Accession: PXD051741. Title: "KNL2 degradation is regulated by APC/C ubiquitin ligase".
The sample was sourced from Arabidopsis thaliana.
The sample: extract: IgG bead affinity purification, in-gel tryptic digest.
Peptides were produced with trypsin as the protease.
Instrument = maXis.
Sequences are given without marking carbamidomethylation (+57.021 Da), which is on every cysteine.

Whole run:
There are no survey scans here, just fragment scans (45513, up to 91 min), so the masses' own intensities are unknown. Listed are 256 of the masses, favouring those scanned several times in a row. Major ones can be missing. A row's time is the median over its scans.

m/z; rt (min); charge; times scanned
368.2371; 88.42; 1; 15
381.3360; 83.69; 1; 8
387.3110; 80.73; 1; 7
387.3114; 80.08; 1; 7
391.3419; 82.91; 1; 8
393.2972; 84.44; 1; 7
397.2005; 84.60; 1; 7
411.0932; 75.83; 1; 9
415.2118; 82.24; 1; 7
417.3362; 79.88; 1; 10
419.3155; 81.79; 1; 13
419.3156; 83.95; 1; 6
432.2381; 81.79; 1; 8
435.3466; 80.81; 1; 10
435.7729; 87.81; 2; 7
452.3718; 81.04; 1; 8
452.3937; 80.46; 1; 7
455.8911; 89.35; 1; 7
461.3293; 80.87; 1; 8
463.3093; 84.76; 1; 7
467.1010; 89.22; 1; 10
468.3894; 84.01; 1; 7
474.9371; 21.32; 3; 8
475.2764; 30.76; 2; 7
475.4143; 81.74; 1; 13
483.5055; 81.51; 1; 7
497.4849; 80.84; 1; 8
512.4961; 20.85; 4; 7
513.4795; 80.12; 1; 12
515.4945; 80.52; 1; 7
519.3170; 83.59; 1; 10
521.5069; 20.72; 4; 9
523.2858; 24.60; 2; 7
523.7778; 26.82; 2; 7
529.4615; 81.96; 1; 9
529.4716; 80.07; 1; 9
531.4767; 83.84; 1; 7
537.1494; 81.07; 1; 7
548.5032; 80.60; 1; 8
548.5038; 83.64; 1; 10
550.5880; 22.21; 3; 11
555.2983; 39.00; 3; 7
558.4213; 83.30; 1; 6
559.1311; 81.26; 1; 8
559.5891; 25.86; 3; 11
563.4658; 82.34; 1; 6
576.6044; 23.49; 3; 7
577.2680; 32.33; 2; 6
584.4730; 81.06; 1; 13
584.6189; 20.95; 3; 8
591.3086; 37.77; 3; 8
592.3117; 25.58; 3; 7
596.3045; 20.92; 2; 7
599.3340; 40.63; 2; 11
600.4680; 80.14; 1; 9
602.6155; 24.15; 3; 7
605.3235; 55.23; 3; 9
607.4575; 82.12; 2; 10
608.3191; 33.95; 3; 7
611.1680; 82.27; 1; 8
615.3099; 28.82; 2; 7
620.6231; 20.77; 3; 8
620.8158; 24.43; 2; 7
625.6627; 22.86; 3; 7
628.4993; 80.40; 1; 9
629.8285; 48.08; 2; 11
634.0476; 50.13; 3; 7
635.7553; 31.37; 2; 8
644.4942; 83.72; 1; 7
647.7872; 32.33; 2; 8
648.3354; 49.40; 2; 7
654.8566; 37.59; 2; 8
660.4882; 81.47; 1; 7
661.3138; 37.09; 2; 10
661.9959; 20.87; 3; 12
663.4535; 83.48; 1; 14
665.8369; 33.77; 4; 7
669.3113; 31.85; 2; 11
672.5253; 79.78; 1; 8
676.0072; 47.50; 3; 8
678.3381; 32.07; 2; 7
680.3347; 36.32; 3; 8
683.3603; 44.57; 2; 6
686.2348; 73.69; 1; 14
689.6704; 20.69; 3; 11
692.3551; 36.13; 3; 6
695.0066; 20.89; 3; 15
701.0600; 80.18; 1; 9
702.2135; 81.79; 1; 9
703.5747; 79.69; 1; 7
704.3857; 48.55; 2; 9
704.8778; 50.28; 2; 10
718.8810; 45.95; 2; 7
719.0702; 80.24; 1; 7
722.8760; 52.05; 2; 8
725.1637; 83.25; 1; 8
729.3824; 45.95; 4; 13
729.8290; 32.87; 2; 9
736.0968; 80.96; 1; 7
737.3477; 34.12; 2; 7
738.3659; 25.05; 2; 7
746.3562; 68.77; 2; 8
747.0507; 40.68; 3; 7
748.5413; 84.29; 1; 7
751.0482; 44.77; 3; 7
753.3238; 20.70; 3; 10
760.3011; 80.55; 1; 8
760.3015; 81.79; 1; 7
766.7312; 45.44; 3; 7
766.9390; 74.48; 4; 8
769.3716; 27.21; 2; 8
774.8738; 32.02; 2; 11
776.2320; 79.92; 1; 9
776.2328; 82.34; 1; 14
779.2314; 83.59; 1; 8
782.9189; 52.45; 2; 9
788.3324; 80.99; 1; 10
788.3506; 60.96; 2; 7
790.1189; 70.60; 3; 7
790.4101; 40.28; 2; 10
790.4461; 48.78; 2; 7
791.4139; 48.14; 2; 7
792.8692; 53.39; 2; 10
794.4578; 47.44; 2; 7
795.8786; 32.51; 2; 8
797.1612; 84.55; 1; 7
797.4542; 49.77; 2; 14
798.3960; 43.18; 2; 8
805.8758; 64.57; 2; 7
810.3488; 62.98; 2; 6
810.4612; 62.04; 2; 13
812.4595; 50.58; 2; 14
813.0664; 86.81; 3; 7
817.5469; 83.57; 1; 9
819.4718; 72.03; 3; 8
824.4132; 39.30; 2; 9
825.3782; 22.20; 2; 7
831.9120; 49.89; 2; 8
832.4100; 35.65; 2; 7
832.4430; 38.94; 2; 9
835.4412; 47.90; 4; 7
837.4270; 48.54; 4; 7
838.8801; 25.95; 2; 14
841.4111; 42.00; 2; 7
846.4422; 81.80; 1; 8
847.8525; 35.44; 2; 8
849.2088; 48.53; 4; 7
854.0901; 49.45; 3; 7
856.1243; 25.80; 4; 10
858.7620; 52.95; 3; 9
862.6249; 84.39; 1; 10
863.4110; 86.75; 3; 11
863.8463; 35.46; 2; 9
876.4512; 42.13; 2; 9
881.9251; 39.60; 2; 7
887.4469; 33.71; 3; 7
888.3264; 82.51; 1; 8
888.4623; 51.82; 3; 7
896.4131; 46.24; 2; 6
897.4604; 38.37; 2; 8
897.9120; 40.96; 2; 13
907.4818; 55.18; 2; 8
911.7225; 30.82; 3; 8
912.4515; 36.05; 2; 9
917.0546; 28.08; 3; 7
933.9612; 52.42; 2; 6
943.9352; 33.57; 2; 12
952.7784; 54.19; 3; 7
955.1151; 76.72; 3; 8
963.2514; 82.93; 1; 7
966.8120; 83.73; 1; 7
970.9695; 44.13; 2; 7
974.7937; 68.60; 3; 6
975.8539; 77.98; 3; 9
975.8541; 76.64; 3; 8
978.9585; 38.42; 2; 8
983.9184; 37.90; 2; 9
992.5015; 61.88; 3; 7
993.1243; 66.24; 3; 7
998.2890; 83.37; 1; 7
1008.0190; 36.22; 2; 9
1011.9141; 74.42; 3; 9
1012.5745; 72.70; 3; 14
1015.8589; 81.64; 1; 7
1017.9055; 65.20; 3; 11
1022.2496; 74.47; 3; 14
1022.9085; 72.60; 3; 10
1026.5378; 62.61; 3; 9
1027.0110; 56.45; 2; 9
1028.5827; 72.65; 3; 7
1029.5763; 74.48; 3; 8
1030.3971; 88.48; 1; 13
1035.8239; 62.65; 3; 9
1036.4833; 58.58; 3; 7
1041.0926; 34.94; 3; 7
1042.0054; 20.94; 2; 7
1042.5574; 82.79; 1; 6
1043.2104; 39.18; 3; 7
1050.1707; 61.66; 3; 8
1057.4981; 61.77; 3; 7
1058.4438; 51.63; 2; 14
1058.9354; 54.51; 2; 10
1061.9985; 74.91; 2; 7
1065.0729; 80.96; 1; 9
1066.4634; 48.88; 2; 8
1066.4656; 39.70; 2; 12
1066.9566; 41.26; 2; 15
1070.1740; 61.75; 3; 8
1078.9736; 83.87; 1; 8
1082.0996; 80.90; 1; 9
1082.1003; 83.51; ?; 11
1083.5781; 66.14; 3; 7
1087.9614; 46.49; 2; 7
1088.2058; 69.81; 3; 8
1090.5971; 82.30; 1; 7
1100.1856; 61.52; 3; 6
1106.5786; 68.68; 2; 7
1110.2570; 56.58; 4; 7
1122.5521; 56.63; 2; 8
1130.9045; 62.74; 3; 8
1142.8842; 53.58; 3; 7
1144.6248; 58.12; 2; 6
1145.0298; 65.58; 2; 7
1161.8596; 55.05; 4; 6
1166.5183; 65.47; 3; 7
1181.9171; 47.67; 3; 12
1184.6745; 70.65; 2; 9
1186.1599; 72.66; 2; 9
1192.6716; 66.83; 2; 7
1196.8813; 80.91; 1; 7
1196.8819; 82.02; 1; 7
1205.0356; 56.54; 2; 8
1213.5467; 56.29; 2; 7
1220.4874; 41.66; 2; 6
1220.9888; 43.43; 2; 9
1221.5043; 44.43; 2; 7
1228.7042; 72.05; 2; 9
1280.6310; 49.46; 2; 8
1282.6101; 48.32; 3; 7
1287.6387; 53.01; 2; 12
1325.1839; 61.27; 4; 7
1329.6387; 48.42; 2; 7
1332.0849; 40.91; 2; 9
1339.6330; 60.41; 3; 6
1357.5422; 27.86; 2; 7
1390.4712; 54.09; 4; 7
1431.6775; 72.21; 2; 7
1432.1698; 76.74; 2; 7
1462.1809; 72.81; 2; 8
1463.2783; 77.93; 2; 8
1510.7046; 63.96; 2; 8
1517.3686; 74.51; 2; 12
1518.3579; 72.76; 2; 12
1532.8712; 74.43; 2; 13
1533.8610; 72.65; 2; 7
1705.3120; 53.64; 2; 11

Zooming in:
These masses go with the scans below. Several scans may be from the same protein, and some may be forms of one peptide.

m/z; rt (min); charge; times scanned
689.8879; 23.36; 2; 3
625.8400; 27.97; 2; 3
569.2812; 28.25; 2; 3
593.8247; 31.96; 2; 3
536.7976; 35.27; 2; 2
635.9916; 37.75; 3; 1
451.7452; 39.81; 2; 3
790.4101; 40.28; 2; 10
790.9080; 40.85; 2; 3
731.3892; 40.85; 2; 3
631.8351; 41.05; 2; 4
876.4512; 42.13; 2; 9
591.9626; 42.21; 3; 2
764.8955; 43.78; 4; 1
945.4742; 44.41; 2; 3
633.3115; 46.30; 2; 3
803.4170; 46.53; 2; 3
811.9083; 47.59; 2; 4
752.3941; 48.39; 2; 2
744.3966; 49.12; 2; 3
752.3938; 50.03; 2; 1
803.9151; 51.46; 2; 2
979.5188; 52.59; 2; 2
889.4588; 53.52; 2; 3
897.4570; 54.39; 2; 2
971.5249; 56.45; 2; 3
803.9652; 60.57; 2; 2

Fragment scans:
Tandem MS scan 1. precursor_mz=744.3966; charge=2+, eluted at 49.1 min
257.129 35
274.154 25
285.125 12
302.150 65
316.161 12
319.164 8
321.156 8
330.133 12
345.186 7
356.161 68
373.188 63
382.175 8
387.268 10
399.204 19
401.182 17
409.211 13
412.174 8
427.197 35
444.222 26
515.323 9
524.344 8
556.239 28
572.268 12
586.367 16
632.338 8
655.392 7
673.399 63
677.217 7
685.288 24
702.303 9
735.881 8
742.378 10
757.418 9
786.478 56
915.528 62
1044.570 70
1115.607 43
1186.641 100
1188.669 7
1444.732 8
Peak identities: [(387.268, "y3+"), (515.323, "y4+"), (586.367, "y5+"), (673.399, "y6+"), (786.478, "y7+"), (915.528, "y8+"), (1044.570, "y9+"), (1115.607, "y10+"), (1186.641, "y11+"), (302.150, "b2+"), (373.188, "b3+"), (444.222, "b4+"), (702.303, "b6+"), (655.392, "y6-H2O+"), (285.125, "b2-NH3+"), (356.161, "b3-NH3+"), (427.197, "b4-NH3+"), (556.239, "b5-NH3+"), (685.288, "b6-NH3+"), (274.154, "a2+"), (345.186, "a3+"), (735.881, "precursor-NH3++")]
Plausible peptides:
  [+26.0157]-QFAAEEISAQVLR (confidence 75%)
Source protein: Heat shock 70 kDa protein 7, chloroplastic (HSP70-7, Q9LTX9) (or a close relative), if the peptide is right

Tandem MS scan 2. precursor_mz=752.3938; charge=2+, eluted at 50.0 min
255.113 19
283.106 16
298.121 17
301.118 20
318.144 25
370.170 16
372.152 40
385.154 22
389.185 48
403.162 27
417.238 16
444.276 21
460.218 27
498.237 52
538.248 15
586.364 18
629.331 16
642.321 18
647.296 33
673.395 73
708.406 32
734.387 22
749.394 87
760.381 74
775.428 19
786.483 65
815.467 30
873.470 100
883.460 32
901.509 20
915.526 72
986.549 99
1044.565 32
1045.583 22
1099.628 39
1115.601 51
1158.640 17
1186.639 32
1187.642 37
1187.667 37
Peak identities: [(586.364, "y5+"), (673.395, "y6+"), (786.483, "y7+"), (915.526, "y8+"), (1044.565, "y9+"), (1115.601, "y10+"), (1186.639, "y11+"), (318.144, "b2+"), (389.185, "b3+"), (460.218, "b4+"), (301.118, "b2-NH3+"), (372.152, "b3-NH3+"), (1187.642, "y11+ 13C")]
Plausible peptides:
  [+42.0106]-QFAAEEISAQVLR (confidence 90%)
Source protein: Heat shock 70 kDa protein 7, chloroplastic (HSP70-7, Q9LTX9) (or a close relative)

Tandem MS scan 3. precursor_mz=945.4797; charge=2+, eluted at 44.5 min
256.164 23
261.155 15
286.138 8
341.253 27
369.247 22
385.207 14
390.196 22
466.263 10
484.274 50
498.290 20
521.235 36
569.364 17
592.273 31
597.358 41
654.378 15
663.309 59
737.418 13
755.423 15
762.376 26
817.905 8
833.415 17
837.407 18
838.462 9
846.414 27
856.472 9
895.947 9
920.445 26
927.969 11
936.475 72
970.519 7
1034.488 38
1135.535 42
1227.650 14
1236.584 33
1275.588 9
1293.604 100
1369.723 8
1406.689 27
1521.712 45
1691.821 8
Peak identities: [(261.155, "y3+"), (390.196, "y4+"), (521.235, "y5+"), (592.273, "y6+"), (663.309, "y7+"), (762.376, "y8+"), (833.415, "y9+"), (920.445, "y10+"), (1034.488, "y11+"), (1135.535, "y12+"), (1236.584, "y13+"), (1293.604, "y14+"), (1406.689, "y15+"), (1521.712, "y16+"), (817.905, "y17++"), (1691.821, "y18+"), (846.414, "y18++"), (895.947, "y19++"), (256.164, "b3+"), (369.247, "b4+"), (484.274, "b5+"), (597.358, "b6+"), (654.378, "b7+"), (755.423, "b8+"), (856.472, "b9+"), (970.519, "b10+"), (1227.650, "b13+"), (1369.723, "b15+"), (1275.588, "y14-H2O+"), (837.407, "y18-H2O++"), (466.263, "b5-H2O+"), (737.418, "b8-H2O+"), (838.462, "b9-H2O+"), (341.253, "a4+"), (569.364, "a6+"), (936.475, "precursor-H2O++"), (286.138, "internal-GID"), (385.207, "internal-VGID")]
Plausible peptides:
  VVGIDLGTTNSAVAAMEGGK (confidence 90%)
Source protein: Heat shock 70 kDa protein 7, chloroplastic (HSP70-7, Q9LTX9) (or a close relative)

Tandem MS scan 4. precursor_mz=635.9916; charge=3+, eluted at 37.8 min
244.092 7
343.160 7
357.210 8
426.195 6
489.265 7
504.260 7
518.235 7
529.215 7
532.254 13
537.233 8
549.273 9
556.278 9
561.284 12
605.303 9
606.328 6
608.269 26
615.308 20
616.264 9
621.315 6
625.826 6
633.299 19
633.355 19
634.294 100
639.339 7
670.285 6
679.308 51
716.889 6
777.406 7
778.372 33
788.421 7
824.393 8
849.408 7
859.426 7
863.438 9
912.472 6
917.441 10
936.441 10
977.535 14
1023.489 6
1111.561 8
Relative to scan 3, this peptide measures about 16.01 Da heavier. Shifted by that mass: scan 3's y5+ to 537.233, y6+ to 608.269, y7+ to 679.308, y8+ to 778.372, y9+ to 849.408.
Peak identities: [(537.233, "y5+"), (608.269, "y6+"), (679.308, "y7+"), (778.372, "y8+"), (849.408, "y9+"), (936.441, "y10+"), (615.308, "y7-CH4SO+"), (1111.561, "b12-NH3+"), (244.092, "internal-EGG")]
Plausible peptides:
  VVGIDLGTTNSAVAAM[+15.9949]EGGK (confidence 90%)
Source protein: Heat shock 70 kDa protein 7, chloroplastic (HSP70-7, Q9LTX9) (or a close relative)

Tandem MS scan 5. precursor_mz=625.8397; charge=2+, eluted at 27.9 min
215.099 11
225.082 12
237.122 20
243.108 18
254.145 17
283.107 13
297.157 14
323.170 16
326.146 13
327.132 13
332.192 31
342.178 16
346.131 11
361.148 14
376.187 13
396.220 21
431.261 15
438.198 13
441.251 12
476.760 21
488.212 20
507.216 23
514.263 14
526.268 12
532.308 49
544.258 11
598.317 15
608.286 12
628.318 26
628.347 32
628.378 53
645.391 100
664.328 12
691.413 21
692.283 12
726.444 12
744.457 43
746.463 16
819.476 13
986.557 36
Peak identities: [(332.192, "y3+"), (431.261, "y4+"), (532.308, "y5+"), (645.391, "y6+"), (744.457, "y7+"), (986.557, "y9+"), (507.216, "b4+"), (726.444, "y7-H2O+"), (361.148, "b3-H2O+"), (237.122, "a2+"), (243.108, "internal-NQ"), (342.178, "internal-NQV")]
Plausible peptides:
  YTNQVLTVGQK (confidence 99%)
Source protein: Vesicle-fusing ATPase (NSF, Q9M0Y8)

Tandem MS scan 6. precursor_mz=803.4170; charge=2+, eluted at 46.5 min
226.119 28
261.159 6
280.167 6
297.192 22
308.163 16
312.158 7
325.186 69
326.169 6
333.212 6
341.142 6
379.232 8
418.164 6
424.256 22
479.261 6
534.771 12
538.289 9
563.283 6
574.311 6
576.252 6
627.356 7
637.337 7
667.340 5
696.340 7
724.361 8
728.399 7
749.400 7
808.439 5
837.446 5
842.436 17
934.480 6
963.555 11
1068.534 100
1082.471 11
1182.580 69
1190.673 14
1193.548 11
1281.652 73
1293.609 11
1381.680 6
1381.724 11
Peak identities: [(333.212, "y3+"), (627.356, "y5+"), (728.399, "y6+"), (842.436, "y7+"), (1068.534, "y9+"), (534.771, "y9++"), (1182.580, "y10+"), (1281.652, "y11+"), (226.119, "b2+"), (325.186, "b3+"), (424.256, "b4+"), (308.163, "b3-NH3+"), (297.192, "a3+")]
Plausible peptides:
  [+26.0157]-QAVVNPENTFFSVK (confidence 90%)
Source protein: Heat shock 70 kDa protein 7, chloroplastic (HSP70-7, Q9LTX9) (or a close relative)

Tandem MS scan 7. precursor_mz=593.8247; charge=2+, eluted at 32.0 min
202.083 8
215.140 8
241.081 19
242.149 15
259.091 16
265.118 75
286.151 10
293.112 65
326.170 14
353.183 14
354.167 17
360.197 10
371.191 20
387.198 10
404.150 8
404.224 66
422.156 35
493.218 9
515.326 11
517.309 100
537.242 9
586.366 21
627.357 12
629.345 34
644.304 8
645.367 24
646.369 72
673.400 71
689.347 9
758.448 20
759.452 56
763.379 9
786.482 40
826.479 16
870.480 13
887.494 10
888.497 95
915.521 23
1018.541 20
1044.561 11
Relative to scan 2, the neutral mass is about 317.14 Da lighter. Recurring here: scan 2's y5+, y6+, y7+, y8+ and y9+.
Peak identities: [(515.326, "y4+"), (586.366, "y5+"), (673.400, "y6+"), (786.482, "y7+"), (915.521, "y8+"), (1044.561, "y9+")]
Plausible peptides:
  AAEEISAQVLR (confidence 99%)
Source protein: Heat shock 70 kDa protein 7, chloroplastic (HSP70-7, Q9LTX9) (or a close relative)

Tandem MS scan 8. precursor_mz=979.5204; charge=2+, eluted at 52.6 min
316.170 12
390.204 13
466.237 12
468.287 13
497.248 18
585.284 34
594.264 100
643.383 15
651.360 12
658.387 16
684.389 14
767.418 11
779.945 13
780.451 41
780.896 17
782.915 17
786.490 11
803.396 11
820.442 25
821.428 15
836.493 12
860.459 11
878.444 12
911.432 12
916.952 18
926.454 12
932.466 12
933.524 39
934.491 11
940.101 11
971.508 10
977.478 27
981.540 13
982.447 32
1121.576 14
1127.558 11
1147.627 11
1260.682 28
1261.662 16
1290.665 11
Peak identities: [(390.204, "y3+"), (594.264, "y5+"), (820.442, "y7+"), (933.524, "y8+"), (1260.682, "y11+"), (585.284, "b6+"), (926.454, "b9+"), (803.396, "y7-NH3+"), (1121.576, "b11-NH3+")]
Plausible peptides:
  IDGVEALNNVLLIGM[+15.9949]TNR (confidence 90%)
Source protein: Vesicle-fusing ATPase (NSF, Q9M0Y8)

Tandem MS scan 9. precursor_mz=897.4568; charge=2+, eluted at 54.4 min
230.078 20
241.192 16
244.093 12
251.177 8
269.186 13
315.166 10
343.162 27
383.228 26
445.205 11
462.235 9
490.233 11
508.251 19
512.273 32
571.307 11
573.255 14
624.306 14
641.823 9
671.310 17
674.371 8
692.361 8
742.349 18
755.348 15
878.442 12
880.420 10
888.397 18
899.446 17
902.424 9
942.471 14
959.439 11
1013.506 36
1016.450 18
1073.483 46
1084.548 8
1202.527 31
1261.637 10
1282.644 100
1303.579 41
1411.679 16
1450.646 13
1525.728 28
Peak identities: [(508.251, "y4+"), (671.310, "y5+"), (742.349, "y6+"), (942.471, "y8+"), (1013.506, "y9+"), (1084.548, "y10+"), (1282.644, "y12+"), (641.823, "y12++"), (1411.679, "y13+"), (1525.728, "y14+"), (269.186, "b2+"), (383.228, "b3+"), (512.273, "b4+"), (490.233, "y4-H2O+"), (251.177, "b2-H2O+"), (692.361, "b6-H2O+"), (241.192, "a2+"), (244.093, "internal-NE")]
Plausible peptides:
  [+42.0106]-IINEPTAASLAYGFER (confidence 80%)
Source protein: Heat shock 70 kDa protein 7, chloroplastic (HSP70-7, Q9LTX9), if the peptide is right

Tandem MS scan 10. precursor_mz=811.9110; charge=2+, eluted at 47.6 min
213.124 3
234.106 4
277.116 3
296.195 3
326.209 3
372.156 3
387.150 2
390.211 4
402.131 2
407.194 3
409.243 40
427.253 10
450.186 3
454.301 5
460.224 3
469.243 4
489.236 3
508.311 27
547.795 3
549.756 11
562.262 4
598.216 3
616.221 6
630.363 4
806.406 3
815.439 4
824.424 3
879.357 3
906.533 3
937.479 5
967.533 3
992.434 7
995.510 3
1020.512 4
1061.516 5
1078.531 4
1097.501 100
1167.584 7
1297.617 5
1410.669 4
Peak identities: [(390.211, "y3+"), (1097.501, "y9+"), (1297.617, "y11+"), (213.124, "b2+"), (326.209, "b3+"), (427.253, "b4+"), (409.243, "b4-H2O+"), (508.311, "b5-H2O+")]
Plausible peptides:
  [+42.0106]-AVITVPAYFNDSQR (confidence 40%)
Source protein: Heat shock 70 kDa protein 7, chloroplastic (HSP70-7, Q9LTX9) (or a close relative), if the peptide is right

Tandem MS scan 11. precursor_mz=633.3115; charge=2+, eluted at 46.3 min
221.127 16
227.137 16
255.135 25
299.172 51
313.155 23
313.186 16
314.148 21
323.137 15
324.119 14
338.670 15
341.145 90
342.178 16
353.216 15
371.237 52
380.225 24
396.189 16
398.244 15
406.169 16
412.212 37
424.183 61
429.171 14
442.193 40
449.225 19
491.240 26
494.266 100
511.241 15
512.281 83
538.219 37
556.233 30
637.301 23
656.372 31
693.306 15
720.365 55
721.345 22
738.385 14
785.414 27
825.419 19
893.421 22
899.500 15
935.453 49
Peak identities: [(313.155, "y2+"), (299.172, "b3+"), (398.244, "b4+"), (512.281, "b5+"), (738.385, "b7+"), (396.189, "y3-H2O+"), (380.225, "b4-H2O+"), (494.266, "b5-H2O+"), (720.365, "b7-H2O+"), (721.345, "b7-NH3+"), (935.453, "b9-H2O+"), (313.186, "internal-VVN"), (323.137, "internal-NPE-H2O"), (341.145, "internal-NPE"), (442.193, "internal-PENT")]
Plausible peptides:
  QAVVNPENTFF (confidence 99%)
Source protein: Heat shock 70 kDa protein 7, chloroplastic (HSP70-7, Q9LTX9) (or a close relative)

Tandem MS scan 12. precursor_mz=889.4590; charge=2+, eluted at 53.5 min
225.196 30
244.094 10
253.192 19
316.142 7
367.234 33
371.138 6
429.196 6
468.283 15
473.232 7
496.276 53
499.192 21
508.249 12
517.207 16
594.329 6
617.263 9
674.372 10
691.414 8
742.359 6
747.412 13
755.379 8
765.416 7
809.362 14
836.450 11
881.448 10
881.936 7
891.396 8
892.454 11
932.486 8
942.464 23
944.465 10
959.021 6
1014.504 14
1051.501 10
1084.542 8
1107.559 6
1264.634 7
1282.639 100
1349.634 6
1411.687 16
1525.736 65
Peak identities: [(508.249, "y4+"), (742.359, "y6+"), (942.464, "y8+"), (1084.542, "y10+"), (1282.639, "y12+"), (1411.687, "y13+"), (1525.736, "y14+"), (253.192, "b2+"), (367.234, "b3+"), (496.276, "b4+"), (765.416, "b7+"), (836.450, "b8+"), (1264.634, "y12-H2O+"), (747.412, "b7-H2O+"), (225.196, "a2+"), (468.283, "a4+"), (244.094, "internal-NE")]
Plausible peptides:
  [+26.0157]-IINEPTAASLAYGFER (confidence 85%)
Source protein: Heat shock 70 kDa protein 7, chloroplastic (HSP70-7, Q9LTX9)

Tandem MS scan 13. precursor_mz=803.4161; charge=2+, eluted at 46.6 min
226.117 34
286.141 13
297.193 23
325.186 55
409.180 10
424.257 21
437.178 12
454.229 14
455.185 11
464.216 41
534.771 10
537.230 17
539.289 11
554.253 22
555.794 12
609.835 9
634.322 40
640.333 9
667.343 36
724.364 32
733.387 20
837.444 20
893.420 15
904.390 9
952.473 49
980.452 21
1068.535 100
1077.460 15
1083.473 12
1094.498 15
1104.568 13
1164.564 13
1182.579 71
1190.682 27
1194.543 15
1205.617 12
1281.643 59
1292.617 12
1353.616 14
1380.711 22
Peak identities: [(1068.535, "y9+"), (534.771, "y9++"), (1182.579, "y10+"), (1281.643, "y11+"), (1380.711, "y12+"), (226.117, "b2+"), (325.186, "b3+"), (424.257, "b4+"), (1164.564, "y10-H2O+"), (297.193, "a3+"), (455.185, "internal-NPEN")]
Plausible peptides:
  [+26.0157]-QAVVNPENTFFSVK (confidence 40%)
Source protein: Heat shock 70 kDa protein 7, chloroplastic (HSP70-7, Q9LTX9) (or a close relative), if the peptide is right

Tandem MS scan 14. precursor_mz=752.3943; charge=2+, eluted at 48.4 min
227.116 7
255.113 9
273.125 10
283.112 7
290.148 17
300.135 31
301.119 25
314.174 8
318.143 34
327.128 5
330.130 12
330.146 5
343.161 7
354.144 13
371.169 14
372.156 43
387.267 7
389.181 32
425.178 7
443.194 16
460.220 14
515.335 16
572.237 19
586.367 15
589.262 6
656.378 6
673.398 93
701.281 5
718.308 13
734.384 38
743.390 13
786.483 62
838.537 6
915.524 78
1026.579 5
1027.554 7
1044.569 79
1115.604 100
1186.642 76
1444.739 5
Peak identities: -
Plausible peptides: unassigned

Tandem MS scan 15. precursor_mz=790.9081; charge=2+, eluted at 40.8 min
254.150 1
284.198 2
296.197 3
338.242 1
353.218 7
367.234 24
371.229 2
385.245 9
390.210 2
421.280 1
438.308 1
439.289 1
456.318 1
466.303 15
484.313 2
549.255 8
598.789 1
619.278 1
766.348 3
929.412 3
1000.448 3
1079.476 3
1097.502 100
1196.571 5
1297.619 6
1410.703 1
Peak identities: [(390.210, "y3+"), (619.278, "y5+"), (766.348, "y6+"), (929.412, "y7+"), (1000.448, "y8+"), (1097.502, "y9+"), (549.255, "y9++"), (1196.571, "y10+"), (598.789, "y10++"), (1297.619, "y11+"), (1410.703, "y12+"), (284.198, "b3+"), (385.245, "b4+"), (484.313, "b5+"), (367.234, "b4-H2O+"), (466.303, "b5-H2O+"), (456.318, "a5+")]
Plausible peptides:
  AVITVPAYFNDSQR (confidence 99%)
Source protein: Heat shock 70 kDa protein 7, chloroplastic (HSP70-7, Q9LTX9) (or a close relative)

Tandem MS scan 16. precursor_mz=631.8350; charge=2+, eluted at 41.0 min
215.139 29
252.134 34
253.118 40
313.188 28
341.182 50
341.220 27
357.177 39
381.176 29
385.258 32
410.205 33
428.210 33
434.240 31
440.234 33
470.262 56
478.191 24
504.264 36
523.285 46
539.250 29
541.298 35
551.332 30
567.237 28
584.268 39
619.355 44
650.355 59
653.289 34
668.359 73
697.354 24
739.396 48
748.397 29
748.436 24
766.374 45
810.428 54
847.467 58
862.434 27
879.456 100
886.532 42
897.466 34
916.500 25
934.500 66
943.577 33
Peak identities: [(253.118, "y2+"), (341.220, "b3+"), (470.262, "b4+"), (668.359, "b6+"), (739.396, "b7+"), (810.428, "b8+"), (897.466, "b9+"), (650.355, "b6-H2O+"), (879.456, "b9-H2O+"), (341.182, "internal-PTAA"), (357.177, "internal-INE"), (428.210, "internal-PTAAS"), (541.298, "internal-PTAASL")]
Plausible peptides:
  IINEPTAASLAY (confidence 99%)
Source protein: Heat shock 70 kDa protein 7, chloroplastic (HSP70-7, Q9LTX9) (or a close relative)

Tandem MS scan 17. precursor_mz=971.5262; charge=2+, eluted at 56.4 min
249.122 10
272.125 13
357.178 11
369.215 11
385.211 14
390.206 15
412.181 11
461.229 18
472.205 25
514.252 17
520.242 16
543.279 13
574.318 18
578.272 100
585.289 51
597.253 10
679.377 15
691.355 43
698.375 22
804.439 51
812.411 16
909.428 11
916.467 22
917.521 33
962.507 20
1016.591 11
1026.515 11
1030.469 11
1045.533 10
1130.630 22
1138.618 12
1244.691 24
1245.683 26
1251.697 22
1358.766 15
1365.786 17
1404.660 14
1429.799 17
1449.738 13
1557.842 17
Against scan 8, the neutral mass is about 15.99 Da lighter. Shared peaks include scan 8's b6+ and y3+. Moved by the same mass: that scan's y5+ to 578.272, y7+ to 804.439, y8+ to 917.521, y11+ to 1244.691.
Peak identities: [(390.206, "y3+"), (578.272, "y5+"), (691.355, "y6+"), (804.439, "y7+"), (917.521, "y8+"), (1016.591, "y9+"), (1130.630, "y10+"), (1244.691, "y11+"), (679.377, "y12++"), (1557.842, "y14+"), (385.211, "b4+"), (514.252, "b5+"), (585.289, "b6+"), (698.375, "b7+"), (812.411, "b8+"), (1138.618, "b11+"), (1251.697, "b12+"), (909.428, "b9-NH3+"), (962.507, "precursor-H2O++"), (272.125, "internal-DGV"), (357.178, "internal-GVEA")]
Plausible peptides:
  IDGVEALNNVLLIGMTNR (confidence 99%)
Source protein: Vesicle-fusing ATPase (NSF, Q9M0Y8)

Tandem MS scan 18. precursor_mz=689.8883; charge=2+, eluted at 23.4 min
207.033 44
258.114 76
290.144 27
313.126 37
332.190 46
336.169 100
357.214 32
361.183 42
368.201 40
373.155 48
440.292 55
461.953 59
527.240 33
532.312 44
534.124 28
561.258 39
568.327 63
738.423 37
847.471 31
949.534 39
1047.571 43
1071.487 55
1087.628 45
Peak identities: [(332.190, "y3+"), (532.312, "y5+"), (1087.628, "y10+"), (847.471, "b7+"), (1047.571, "b9+")]
Plausible peptides:
  KYTNQVLTVGQK (confidence 90%)
Source protein: Vesicle-fusing ATPase (NSF, Q9M0Y8)

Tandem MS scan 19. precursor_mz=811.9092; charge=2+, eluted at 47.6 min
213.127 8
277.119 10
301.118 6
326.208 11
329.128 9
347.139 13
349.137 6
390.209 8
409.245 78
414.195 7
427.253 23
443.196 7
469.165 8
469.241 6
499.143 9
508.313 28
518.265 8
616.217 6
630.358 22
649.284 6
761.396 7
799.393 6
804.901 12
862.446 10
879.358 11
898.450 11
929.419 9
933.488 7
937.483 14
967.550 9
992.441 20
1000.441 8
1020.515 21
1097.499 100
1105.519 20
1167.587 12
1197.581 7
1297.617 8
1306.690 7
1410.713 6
Against scan 15, this peptide measures about 42.00 Da heavier. Shared peaks include scan 15's y3+, y7+, y8+, y9+, y11+ and y12+. Shifted by that mass: that scan's b3+ to 326.208, b4+ to 427.253.
Peak identities: [(390.209, "y3+"), (929.419, "y7+"), (1000.441, "y8+"), (1097.499, "y9+"), (1297.617, "y11+"), (1410.713, "y12+"), (213.127, "b2+"), (326.208, "b3+"), (427.253, "b4+"), (409.245, "b4-H2O+"), (508.313, "b5-H2O+")]
Plausible peptides:
  [+42.0106]-AVITVPAYFNDSQR (confidence 90%)
Source protein: Heat shock 70 kDa protein 7, chloroplastic (HSP70-7, Q9LTX9) (or a close relative)

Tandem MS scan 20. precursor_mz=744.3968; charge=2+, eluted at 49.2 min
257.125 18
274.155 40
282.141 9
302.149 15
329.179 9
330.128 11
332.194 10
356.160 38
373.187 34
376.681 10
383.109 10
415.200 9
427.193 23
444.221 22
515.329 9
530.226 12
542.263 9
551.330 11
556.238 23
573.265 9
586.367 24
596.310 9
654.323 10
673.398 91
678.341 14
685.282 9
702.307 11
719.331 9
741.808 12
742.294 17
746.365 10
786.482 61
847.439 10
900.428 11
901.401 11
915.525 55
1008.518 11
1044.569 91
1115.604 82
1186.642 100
Relative to scan 2, this peptide measures about 15.99 Da lighter. The peaks in common include scan 2's y5+, y6+, y7+, y8+, y9+, y10+ and y11+. Shifted by that mass: scan 2's b2+ to 302.149, b3+ to 373.187, b4+ to 444.221.
Peak identities: [(515.329, "y4+"), (586.367, "y5+"), (673.398, "y6+"), (786.482, "y7+"), (915.525, "y8+"), (1044.569, "y9+"), (1115.604, "y10+"), (1186.642, "y11+"), (302.149, "b2+"), (373.187, "b3+"), (444.221, "b4+"), (573.265, "b5+"), (702.307, "b6+"), (356.160, "b3-NH3+"), (427.193, "b4-NH3+"), (556.238, "b5-NH3+"), (685.282, "b6-NH3+"), (274.155, "a2+"), (330.128, "internal-AEE")]
Plausible peptides:
  [+26.0157]-QFAAEEISAQVLR (confidence 65%)
Source protein: Heat shock 70 kDa protein 7, chloroplastic (HSP70-7, Q9LTX9) (or a close relative), if the peptide is right

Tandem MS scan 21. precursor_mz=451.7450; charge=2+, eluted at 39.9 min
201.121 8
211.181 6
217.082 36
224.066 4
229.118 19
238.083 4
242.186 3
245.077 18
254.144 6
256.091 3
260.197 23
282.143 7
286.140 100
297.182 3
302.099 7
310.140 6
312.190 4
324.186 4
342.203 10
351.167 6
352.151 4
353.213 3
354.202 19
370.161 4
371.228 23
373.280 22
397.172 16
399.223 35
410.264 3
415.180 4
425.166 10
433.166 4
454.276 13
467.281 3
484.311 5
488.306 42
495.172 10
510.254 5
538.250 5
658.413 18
Peak identities: [(260.197, "y2+"), (373.280, "y3+"), (488.306, "y4+"), (658.413, "y6+"), (245.077, "b2+"), (302.099, "b3+"), (415.180, "b4+"), (242.186, "y2-H2O+"), (397.172, "b4-H2O+"), (217.082, "a2+"), (286.140, "internal-GID"), (342.203, "internal-IDL"), (399.223, "internal-GIDL")]
Plausible peptides:
  DEGIDLLK (confidence 99%)
Source protein: Heat shock 70 kDa protein 7, chloroplastic (HSP70-7, Q9LTX9) (or a close relative)

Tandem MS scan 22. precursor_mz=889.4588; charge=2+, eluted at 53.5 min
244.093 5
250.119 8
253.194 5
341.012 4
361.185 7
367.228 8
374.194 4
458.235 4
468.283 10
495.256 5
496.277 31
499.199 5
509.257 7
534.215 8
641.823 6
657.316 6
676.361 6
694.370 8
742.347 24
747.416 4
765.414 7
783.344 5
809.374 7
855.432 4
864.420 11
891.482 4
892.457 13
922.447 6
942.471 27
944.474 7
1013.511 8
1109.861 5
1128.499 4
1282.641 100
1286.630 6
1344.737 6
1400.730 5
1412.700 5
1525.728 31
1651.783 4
Same precursor as scan 12 and at about the same time. The peaks in common include scan 12's b2+, b3+, b4+, b7+, y6+, y8+, y12+ and y14+.
Peak identities: [(742.347, "y6+"), (855.432, "y7+"), (942.471, "y8+"), (1013.511, "y9+"), (1282.641, "y12+"), (641.823, "y12++"), (1525.728, "y14+"), (253.194, "b2+"), (367.228, "b3+"), (496.277, "b4+"), (694.370, "b6+"), (765.414, "b7+"), (676.361, "b6-H2O+"), (747.416, "b7-H2O+"), (468.283, "a4+"), (244.093, "internal-NE")]
Plausible peptides:
  [+26.0157]-IINEPTAASLAYGFER (confidence 85%)
Source protein: Heat shock 70 kDa protein 7, chloroplastic (HSP70-7, Q9LTX9)

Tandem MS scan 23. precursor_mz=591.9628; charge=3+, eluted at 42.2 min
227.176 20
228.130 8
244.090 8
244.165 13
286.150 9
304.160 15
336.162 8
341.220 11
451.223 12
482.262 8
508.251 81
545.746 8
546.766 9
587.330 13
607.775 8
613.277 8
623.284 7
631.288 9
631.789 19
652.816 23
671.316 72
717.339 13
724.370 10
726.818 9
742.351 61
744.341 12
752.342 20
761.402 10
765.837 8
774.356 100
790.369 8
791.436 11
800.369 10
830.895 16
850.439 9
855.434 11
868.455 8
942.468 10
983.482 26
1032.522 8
Compared with scan 22, the neutral mass is about 4.04 Da lighter. Shared peaks include scan 22's y6+, y7+ and y8+.
Peak identities: [(304.160, "y2+"), (451.223, "y3+"), (508.251, "y4+"), (671.316, "y5+"), (336.162, "y5++"), (742.351, "y6+"), (855.434, "y7+"), (942.468, "y8+"), (717.339, "y13++"), (774.356, "y14++"), (830.895, "y15++"), (227.176, "b2+"), (341.220, "b3+"), (1032.522, "b10+"), (286.150, "y2-H2O+"), (765.837, "y14-NH3++"), (744.341, "b7-NH3+")]
Plausible peptides:
  IINEPTAASLAYGFER with a sodium ion in place of a proton (+21.982 Da) (unlocalised) (confidence 90%)
Source protein: Heat shock 70 kDa protein 7, chloroplastic (HSP70-7, Q9LTX9)

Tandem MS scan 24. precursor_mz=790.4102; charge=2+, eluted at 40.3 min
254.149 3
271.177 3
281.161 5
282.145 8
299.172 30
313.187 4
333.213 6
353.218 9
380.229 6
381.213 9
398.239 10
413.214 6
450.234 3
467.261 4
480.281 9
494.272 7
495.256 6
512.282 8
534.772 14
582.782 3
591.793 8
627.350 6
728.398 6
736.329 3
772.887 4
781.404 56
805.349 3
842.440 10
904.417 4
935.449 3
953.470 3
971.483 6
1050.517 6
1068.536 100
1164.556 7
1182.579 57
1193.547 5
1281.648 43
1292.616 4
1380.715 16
Relative to scan 6, this peptide measures about 26.01 Da lighter. Shared peaks include that scan's y3+, y5+, y6+, y7+, y9+, y9++, y10+ and y11+. Shifted by that mass: scan 6's b3+ to 299.172, b4+ to 398.239.
Peak identities: [(333.213, "y3+"), (480.281, "y4+"), (627.350, "y5+"), (728.398, "y6+"), (842.440, "y7+"), (971.483, "y8+"), (1068.536, "y9+"), (534.772, "y9++"), (1182.579, "y10+"), (591.793, "y10++"), (1281.648, "y11+"), (1380.715, "y12+"), (299.172, "b3+"), (398.239, "b4+"), (512.282, "b5+"), (953.470, "b9+"), (413.214, "y7-NH3++"), (1050.517, "y9-H2O+"), (281.161, "b3-H2O+"), (282.145, "b3-NH3+"), (380.229, "b4-H2O+"), (381.213, "b4-NH3+"), (494.272, "b5-H2O+"), (495.256, "b5-NH3+"), (935.449, "b9-H2O+"), (271.177, "a3+"), (781.404, "precursor-H2O++"), (313.187, "internal-VVN"), (736.329, "internal-PENTFF")]
Plausible peptides:
  QAVVNPENTFFSVK (confidence 99%)
Source protein: Heat shock 70 kDa protein 7, chloroplastic (HSP70-7, Q9LTX9) (or a close relative)

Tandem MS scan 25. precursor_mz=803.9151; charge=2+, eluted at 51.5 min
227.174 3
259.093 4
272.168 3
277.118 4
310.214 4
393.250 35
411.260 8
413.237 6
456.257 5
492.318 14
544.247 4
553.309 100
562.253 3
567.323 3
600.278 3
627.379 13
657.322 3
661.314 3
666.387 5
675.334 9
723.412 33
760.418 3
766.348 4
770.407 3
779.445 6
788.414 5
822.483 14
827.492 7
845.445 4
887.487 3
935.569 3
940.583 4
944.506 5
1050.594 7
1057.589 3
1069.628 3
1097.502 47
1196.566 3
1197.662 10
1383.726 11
Peak identities: [(766.348, "y6+"), (1097.502, "y9+"), (1196.566, "y10+"), (310.214, "b3+"), (411.260, "b4+"), (393.250, "b4-H2O+"), (492.318, "b5-H2O+")]
Plausible peptides:
  [+26.0157]-AVITVPAYFNDSQR (confidence 40%)
Source protein: Heat shock 70 kDa protein 7, chloroplastic (HSP70-7, Q9LTX9) (or a close relative), if the peptide is right

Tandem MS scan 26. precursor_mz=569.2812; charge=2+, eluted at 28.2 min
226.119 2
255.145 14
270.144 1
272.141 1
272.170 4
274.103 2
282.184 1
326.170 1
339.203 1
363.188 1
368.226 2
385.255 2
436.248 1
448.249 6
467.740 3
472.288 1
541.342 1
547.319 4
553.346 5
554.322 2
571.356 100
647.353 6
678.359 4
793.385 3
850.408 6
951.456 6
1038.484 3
Peak identities: [(448.249, "y4+"), (547.319, "y5+"), (678.359, "y6+"), (793.385, "y7+"), (850.408, "y8+"), (951.456, "y9+"), (1038.484, "y10+"), (270.144, "b3-H2O+")]
Plausible peptides:
  VSTGDMVSVSR (confidence 99%)
Source protein: Vesicle-fusing ATPase (NSF, Q9M0Y8)

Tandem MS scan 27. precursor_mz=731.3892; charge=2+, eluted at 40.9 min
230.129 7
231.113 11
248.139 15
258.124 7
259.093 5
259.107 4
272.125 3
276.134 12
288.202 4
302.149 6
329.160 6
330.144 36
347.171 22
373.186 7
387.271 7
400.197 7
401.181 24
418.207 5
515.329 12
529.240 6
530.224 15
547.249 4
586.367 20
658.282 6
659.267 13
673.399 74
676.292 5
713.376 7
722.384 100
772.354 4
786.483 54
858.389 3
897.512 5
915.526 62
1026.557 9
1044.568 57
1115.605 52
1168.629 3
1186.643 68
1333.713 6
Compared with scan 2, this peptide measures about 42.01 Da lighter. The peaks in common include scan 2's y5+, y6+, y7+, y8+, y9+, y10+ and y11+. Moved by the same mass: that scan's b2+ to 276.134, b3+ to 347.171, b4+ to 418.207.
Peak identities: [(288.202, "y2+"), (387.271, "y3+"), (515.329, "y4+"), (586.367, "y5+"), (673.399, "y6+"), (786.483, "y7+"), (915.526, "y8+"), (1044.568, "y9+"), (1115.605, "y10+"), (1186.643, "y11+"), (1333.713, "y12+"), (276.134, "b2+"), (347.171, "b3+"), (418.207, "b4+"), (547.249, "b5+"), (676.292, "b6+"), (897.512, "y8-H2O+"), (1026.557, "y9-H2O+"), (1168.629, "y11-H2O+"), (258.124, "b2-H2O+"), (259.107, "b2-NH3+"), (329.160, "b3-H2O+"), (330.144, "b3-NH3+"), (400.197, "b4-H2O+"), (401.181, "b4-NH3+"), (529.240, "b5-H2O+"), (530.224, "b5-NH3+"), (658.282, "b6-H2O+"), (659.267, "b6-NH3+"), (772.354, "b7-NH3+"), (248.139, "a2+"), (722.384, "precursor-H2O++"), (259.093, "internal-EE"), (272.125, "internal-AAE")]
Plausible peptides:
  QFAAEEISAQVLR (confidence 99%)
Source protein: Heat shock 70 kDa protein 7, chloroplastic (HSP70-7, Q9LTX9) (or a close relative)

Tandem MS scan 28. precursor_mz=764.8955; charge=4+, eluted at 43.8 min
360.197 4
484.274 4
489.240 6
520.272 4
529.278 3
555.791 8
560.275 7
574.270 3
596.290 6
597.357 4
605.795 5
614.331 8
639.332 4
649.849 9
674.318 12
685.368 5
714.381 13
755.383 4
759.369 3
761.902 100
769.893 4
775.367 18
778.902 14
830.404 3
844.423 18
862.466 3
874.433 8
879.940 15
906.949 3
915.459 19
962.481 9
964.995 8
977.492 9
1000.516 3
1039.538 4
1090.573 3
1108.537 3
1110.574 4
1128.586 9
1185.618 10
Peak identities: [(360.197, "y3+"), (489.240, "y4+"), (560.275, "y5+"), (674.318, "y6+"), (775.367, "y7+"), (874.433, "y8+"), (1185.618, "y11+"), (714.381, "y14++"), (778.902, "y15++"), (844.423, "y16++"), (879.940, "y17++"), (915.459, "y18++"), (964.995, "y19++"), (1000.516, "y20++"), (484.274, "b5+"), (597.357, "b6+"), (1128.586, "b12+"), (769.893, "y15-H2O++"), (906.949, "y18-NH3++"), (1039.538, "b11-H2O+"), (1110.574, "b12-H2O+")]
Plausible peptides:
  VVGIDLGTTNSAVAAMEGGKPTIVTNAEGQR (confidence 99%)
Source protein: Heat shock 70 kDa protein 7, chloroplastic (HSP70-7, Q9LTX9) (or a close relative)

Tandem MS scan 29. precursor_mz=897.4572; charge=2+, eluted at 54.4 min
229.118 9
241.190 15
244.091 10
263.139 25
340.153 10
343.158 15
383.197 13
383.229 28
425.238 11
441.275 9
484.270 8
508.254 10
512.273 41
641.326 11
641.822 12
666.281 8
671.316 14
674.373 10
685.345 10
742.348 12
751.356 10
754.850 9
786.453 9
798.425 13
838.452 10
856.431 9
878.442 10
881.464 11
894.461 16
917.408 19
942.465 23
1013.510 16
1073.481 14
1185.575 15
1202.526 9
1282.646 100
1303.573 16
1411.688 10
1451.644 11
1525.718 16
Against scan 12, this peptide measures about 16.00 Da heavier. Shared peaks include that scan's y4+, y6+, y8+, y12+, y13+ and y14+. Moved by the same mass: that scan's b3+ to 383.229, b4+ to 512.273.
Peak identities: [(508.254, "y4+"), (671.316, "y5+"), (742.348, "y6+"), (942.465, "y8+"), (1013.510, "y9+"), (1185.575, "y11+"), (1282.646, "y12+"), (641.822, "y12++"), (1411.688, "y13+"), (1525.718, "y14+"), (383.229, "b3+"), (512.273, "b4+"), (754.850, "y14-NH3++"), (241.190, "a2+"), (244.091, "internal-NE")]
Plausible peptides:
  [+42.0106]-IINEPTAASLAYGFER (confidence 90%)
Source protein: Heat shock 70 kDa protein 7, chloroplastic (HSP70-7, Q9LTX9)

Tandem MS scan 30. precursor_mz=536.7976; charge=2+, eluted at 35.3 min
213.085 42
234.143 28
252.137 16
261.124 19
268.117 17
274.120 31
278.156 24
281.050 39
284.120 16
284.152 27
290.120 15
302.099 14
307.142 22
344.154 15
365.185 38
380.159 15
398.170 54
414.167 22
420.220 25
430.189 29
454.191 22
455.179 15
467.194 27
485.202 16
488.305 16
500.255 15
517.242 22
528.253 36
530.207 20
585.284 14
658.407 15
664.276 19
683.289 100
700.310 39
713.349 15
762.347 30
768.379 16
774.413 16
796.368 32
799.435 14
Peak identities: -
Plausible peptides: no reliable match

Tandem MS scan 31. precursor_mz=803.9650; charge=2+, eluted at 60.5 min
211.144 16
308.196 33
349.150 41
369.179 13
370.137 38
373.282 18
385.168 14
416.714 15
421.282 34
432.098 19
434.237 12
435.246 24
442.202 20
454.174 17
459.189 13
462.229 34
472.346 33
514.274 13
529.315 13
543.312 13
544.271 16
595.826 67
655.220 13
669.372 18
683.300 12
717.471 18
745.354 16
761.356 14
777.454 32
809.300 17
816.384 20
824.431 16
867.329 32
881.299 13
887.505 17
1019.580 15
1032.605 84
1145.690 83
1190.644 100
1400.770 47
Peak identities: [(373.282, "y3+"), (472.346, "y4+"), (1032.605, "y9+"), (1145.690, "y10+"), (349.150, "b3+"), (462.229, "b4+"), (434.237, "a4+")]
Plausible peptides:
  FSNIISQTLMVLLK (confidence 90%)
Source protein: Vesicle-fusing ATPase (NSF, Q9M0Y8)

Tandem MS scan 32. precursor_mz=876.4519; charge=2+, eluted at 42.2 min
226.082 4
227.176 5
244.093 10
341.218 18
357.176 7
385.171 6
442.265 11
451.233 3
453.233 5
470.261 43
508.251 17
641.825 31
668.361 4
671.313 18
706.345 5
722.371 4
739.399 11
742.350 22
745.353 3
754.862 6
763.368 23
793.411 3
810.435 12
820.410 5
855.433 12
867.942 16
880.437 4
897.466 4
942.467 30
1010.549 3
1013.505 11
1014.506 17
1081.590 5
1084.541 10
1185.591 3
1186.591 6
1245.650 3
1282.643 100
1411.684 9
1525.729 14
Relative to scan 23, the neutral mass is about 21.98 Da lighter. Recurring here: that scan's b2+, b3+, y3+, y4+, y5+, y6+, y7+ and y8+. Shifted by that mass, divided by the ion's charge: scan 23's b10+ to 1010.549, y13++ to 706.345, y14++ to 763.368.
Peak identities: [(451.233, "y3+"), (508.251, "y4+"), (671.313, "y5+"), (742.350, "y6+"), (855.433, "y7+"), (942.467, "y8+"), (1013.505, "y9+"), (1084.541, "y10+"), (1185.591, "y11+"), (1282.643, "y12+"), (641.825, "y12++"), (1411.684, "y13+"), (706.345, "y13++"), (1525.729, "y14+"), (763.368, "y14++"), (227.176, "b2+"), (341.218, "b3+"), (470.261, "b4+"), (668.361, "b6+"), (739.399, "b7+"), (810.435, "b8+"), (897.466, "b9+"), (1010.549, "b10+"), (1081.590, "b11+"), (453.233, "b4-NH3+"), (722.371, "b7-NH3+"), (793.411, "b8-NH3+"), (880.437, "b9-NH3+"), (442.265, "a4+"), (867.942, "precursor-NH3++"), (226.082, "internal-NE-H2O"), (244.093, "internal-NE"), (357.176, "internal-INE")]
Plausible peptides:
  IINEPTAASLAYGFER (confidence 99%)
Source protein: Heat shock 70 kDa protein 7, chloroplastic (HSP70-7, Q9LTX9)

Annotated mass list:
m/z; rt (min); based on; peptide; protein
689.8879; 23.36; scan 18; KYTNQVLTVGQK; NSF
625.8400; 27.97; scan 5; YTNQVLTVGQK; NSF
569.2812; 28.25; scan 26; VSTGDMVSVSR; NSF
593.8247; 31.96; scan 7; AAEEISAQVLR; HSP70-7 (or a close relative)
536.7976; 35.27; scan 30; not assigned; -
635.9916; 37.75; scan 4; VVGIDLGTTNSAVAAM[+15.9949]EGGK; HSP70-7 (or a close relative)
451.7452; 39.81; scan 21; DEGIDLLK; HSP70-7 (or a close relative)
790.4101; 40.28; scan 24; QAVVNPENTFFSVK; HSP70-7 (or a close relative)
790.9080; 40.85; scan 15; AVITVPAYFNDSQR; HSP70-7 (or a close relative)
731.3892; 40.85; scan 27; QFAAEEISAQVLR; HSP70-7 (or a close relative)
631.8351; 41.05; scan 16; IINEPTAASLAY; HSP70-7 (or a close relative)
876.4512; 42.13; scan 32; IINEPTAASLAYGFER; HSP70-7
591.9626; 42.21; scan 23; IINEPTAASLAYGFER and a sodium ion in place of a proton (+21.982 Da), position not fixed by the fragments; HSP70-7
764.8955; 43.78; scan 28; VVGIDLGTTNSAVAAMEGGKPTIVTNAEGQR; HSP70-7 (or a close relative)
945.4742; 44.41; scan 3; VVGIDLGTTNSAVAAMEGGK; HSP70-7 (or a close relative)
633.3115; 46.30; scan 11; QAVVNPENTFF; HSP70-7 (or a close relative)
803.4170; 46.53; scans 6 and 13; [+26.0157]-QAVVNPENTFFSVK; HSP70-7 (or a close relative)
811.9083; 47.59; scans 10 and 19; [+42.0106]-AVITVPAYFNDSQR; HSP70-7 (or a close relative)
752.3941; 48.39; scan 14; not assigned; -
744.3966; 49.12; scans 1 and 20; [+26.0157]-QFAAEEISAQVLR (uncertain); HSP70-7 (or a close relative), if the peptide is right
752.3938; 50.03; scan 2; [+42.0106]-QFAAEEISAQVLR; HSP70-7 (or a close relative)
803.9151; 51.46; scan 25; [+26.0157]-AVITVPAYFNDSQR (only a guess); HSP70-7 (or a close relative), if the peptide is right
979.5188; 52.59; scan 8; IDGVEALNNVLLIGM[+15.9949]TNR; NSF
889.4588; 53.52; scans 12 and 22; [+26.0157]-IINEPTAASLAYGFER; HSP70-7
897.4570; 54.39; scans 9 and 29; [+42.0106]-IINEPTAASLAYGFER; HSP70-7
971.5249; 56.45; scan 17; IDGVEALNNVLLIGMTNR; NSF
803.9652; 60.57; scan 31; FSNIISQTLMVLLK; NSF

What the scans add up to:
- Scans 2, 3, 4, 6, 7, 11, 12, 15, 16, 19, 21, 22, 23, 24, 27, 28, 29 and 32: 10 peptides of Heat shock 70 kDa protein 7, chloroplastic (HSP70-7, Q9LTX9). These scans cover residues 80-110, 133-146, 185-197, 214-227, 244-259 and 318-325 of its 718 residues. 9 of the peptides could also come from a close relative. Scans 1, 9, 10, 13, 20 and 25 may belong here too.
- Scans 5, 8, 17, 18, 26 and 31: 5 peptides of Vesicle-fusing ATPase (NSF, Q9M0Y8). These scans cover residues 81-91, 131-142, 355-372 and 612-625 of its 742 residues.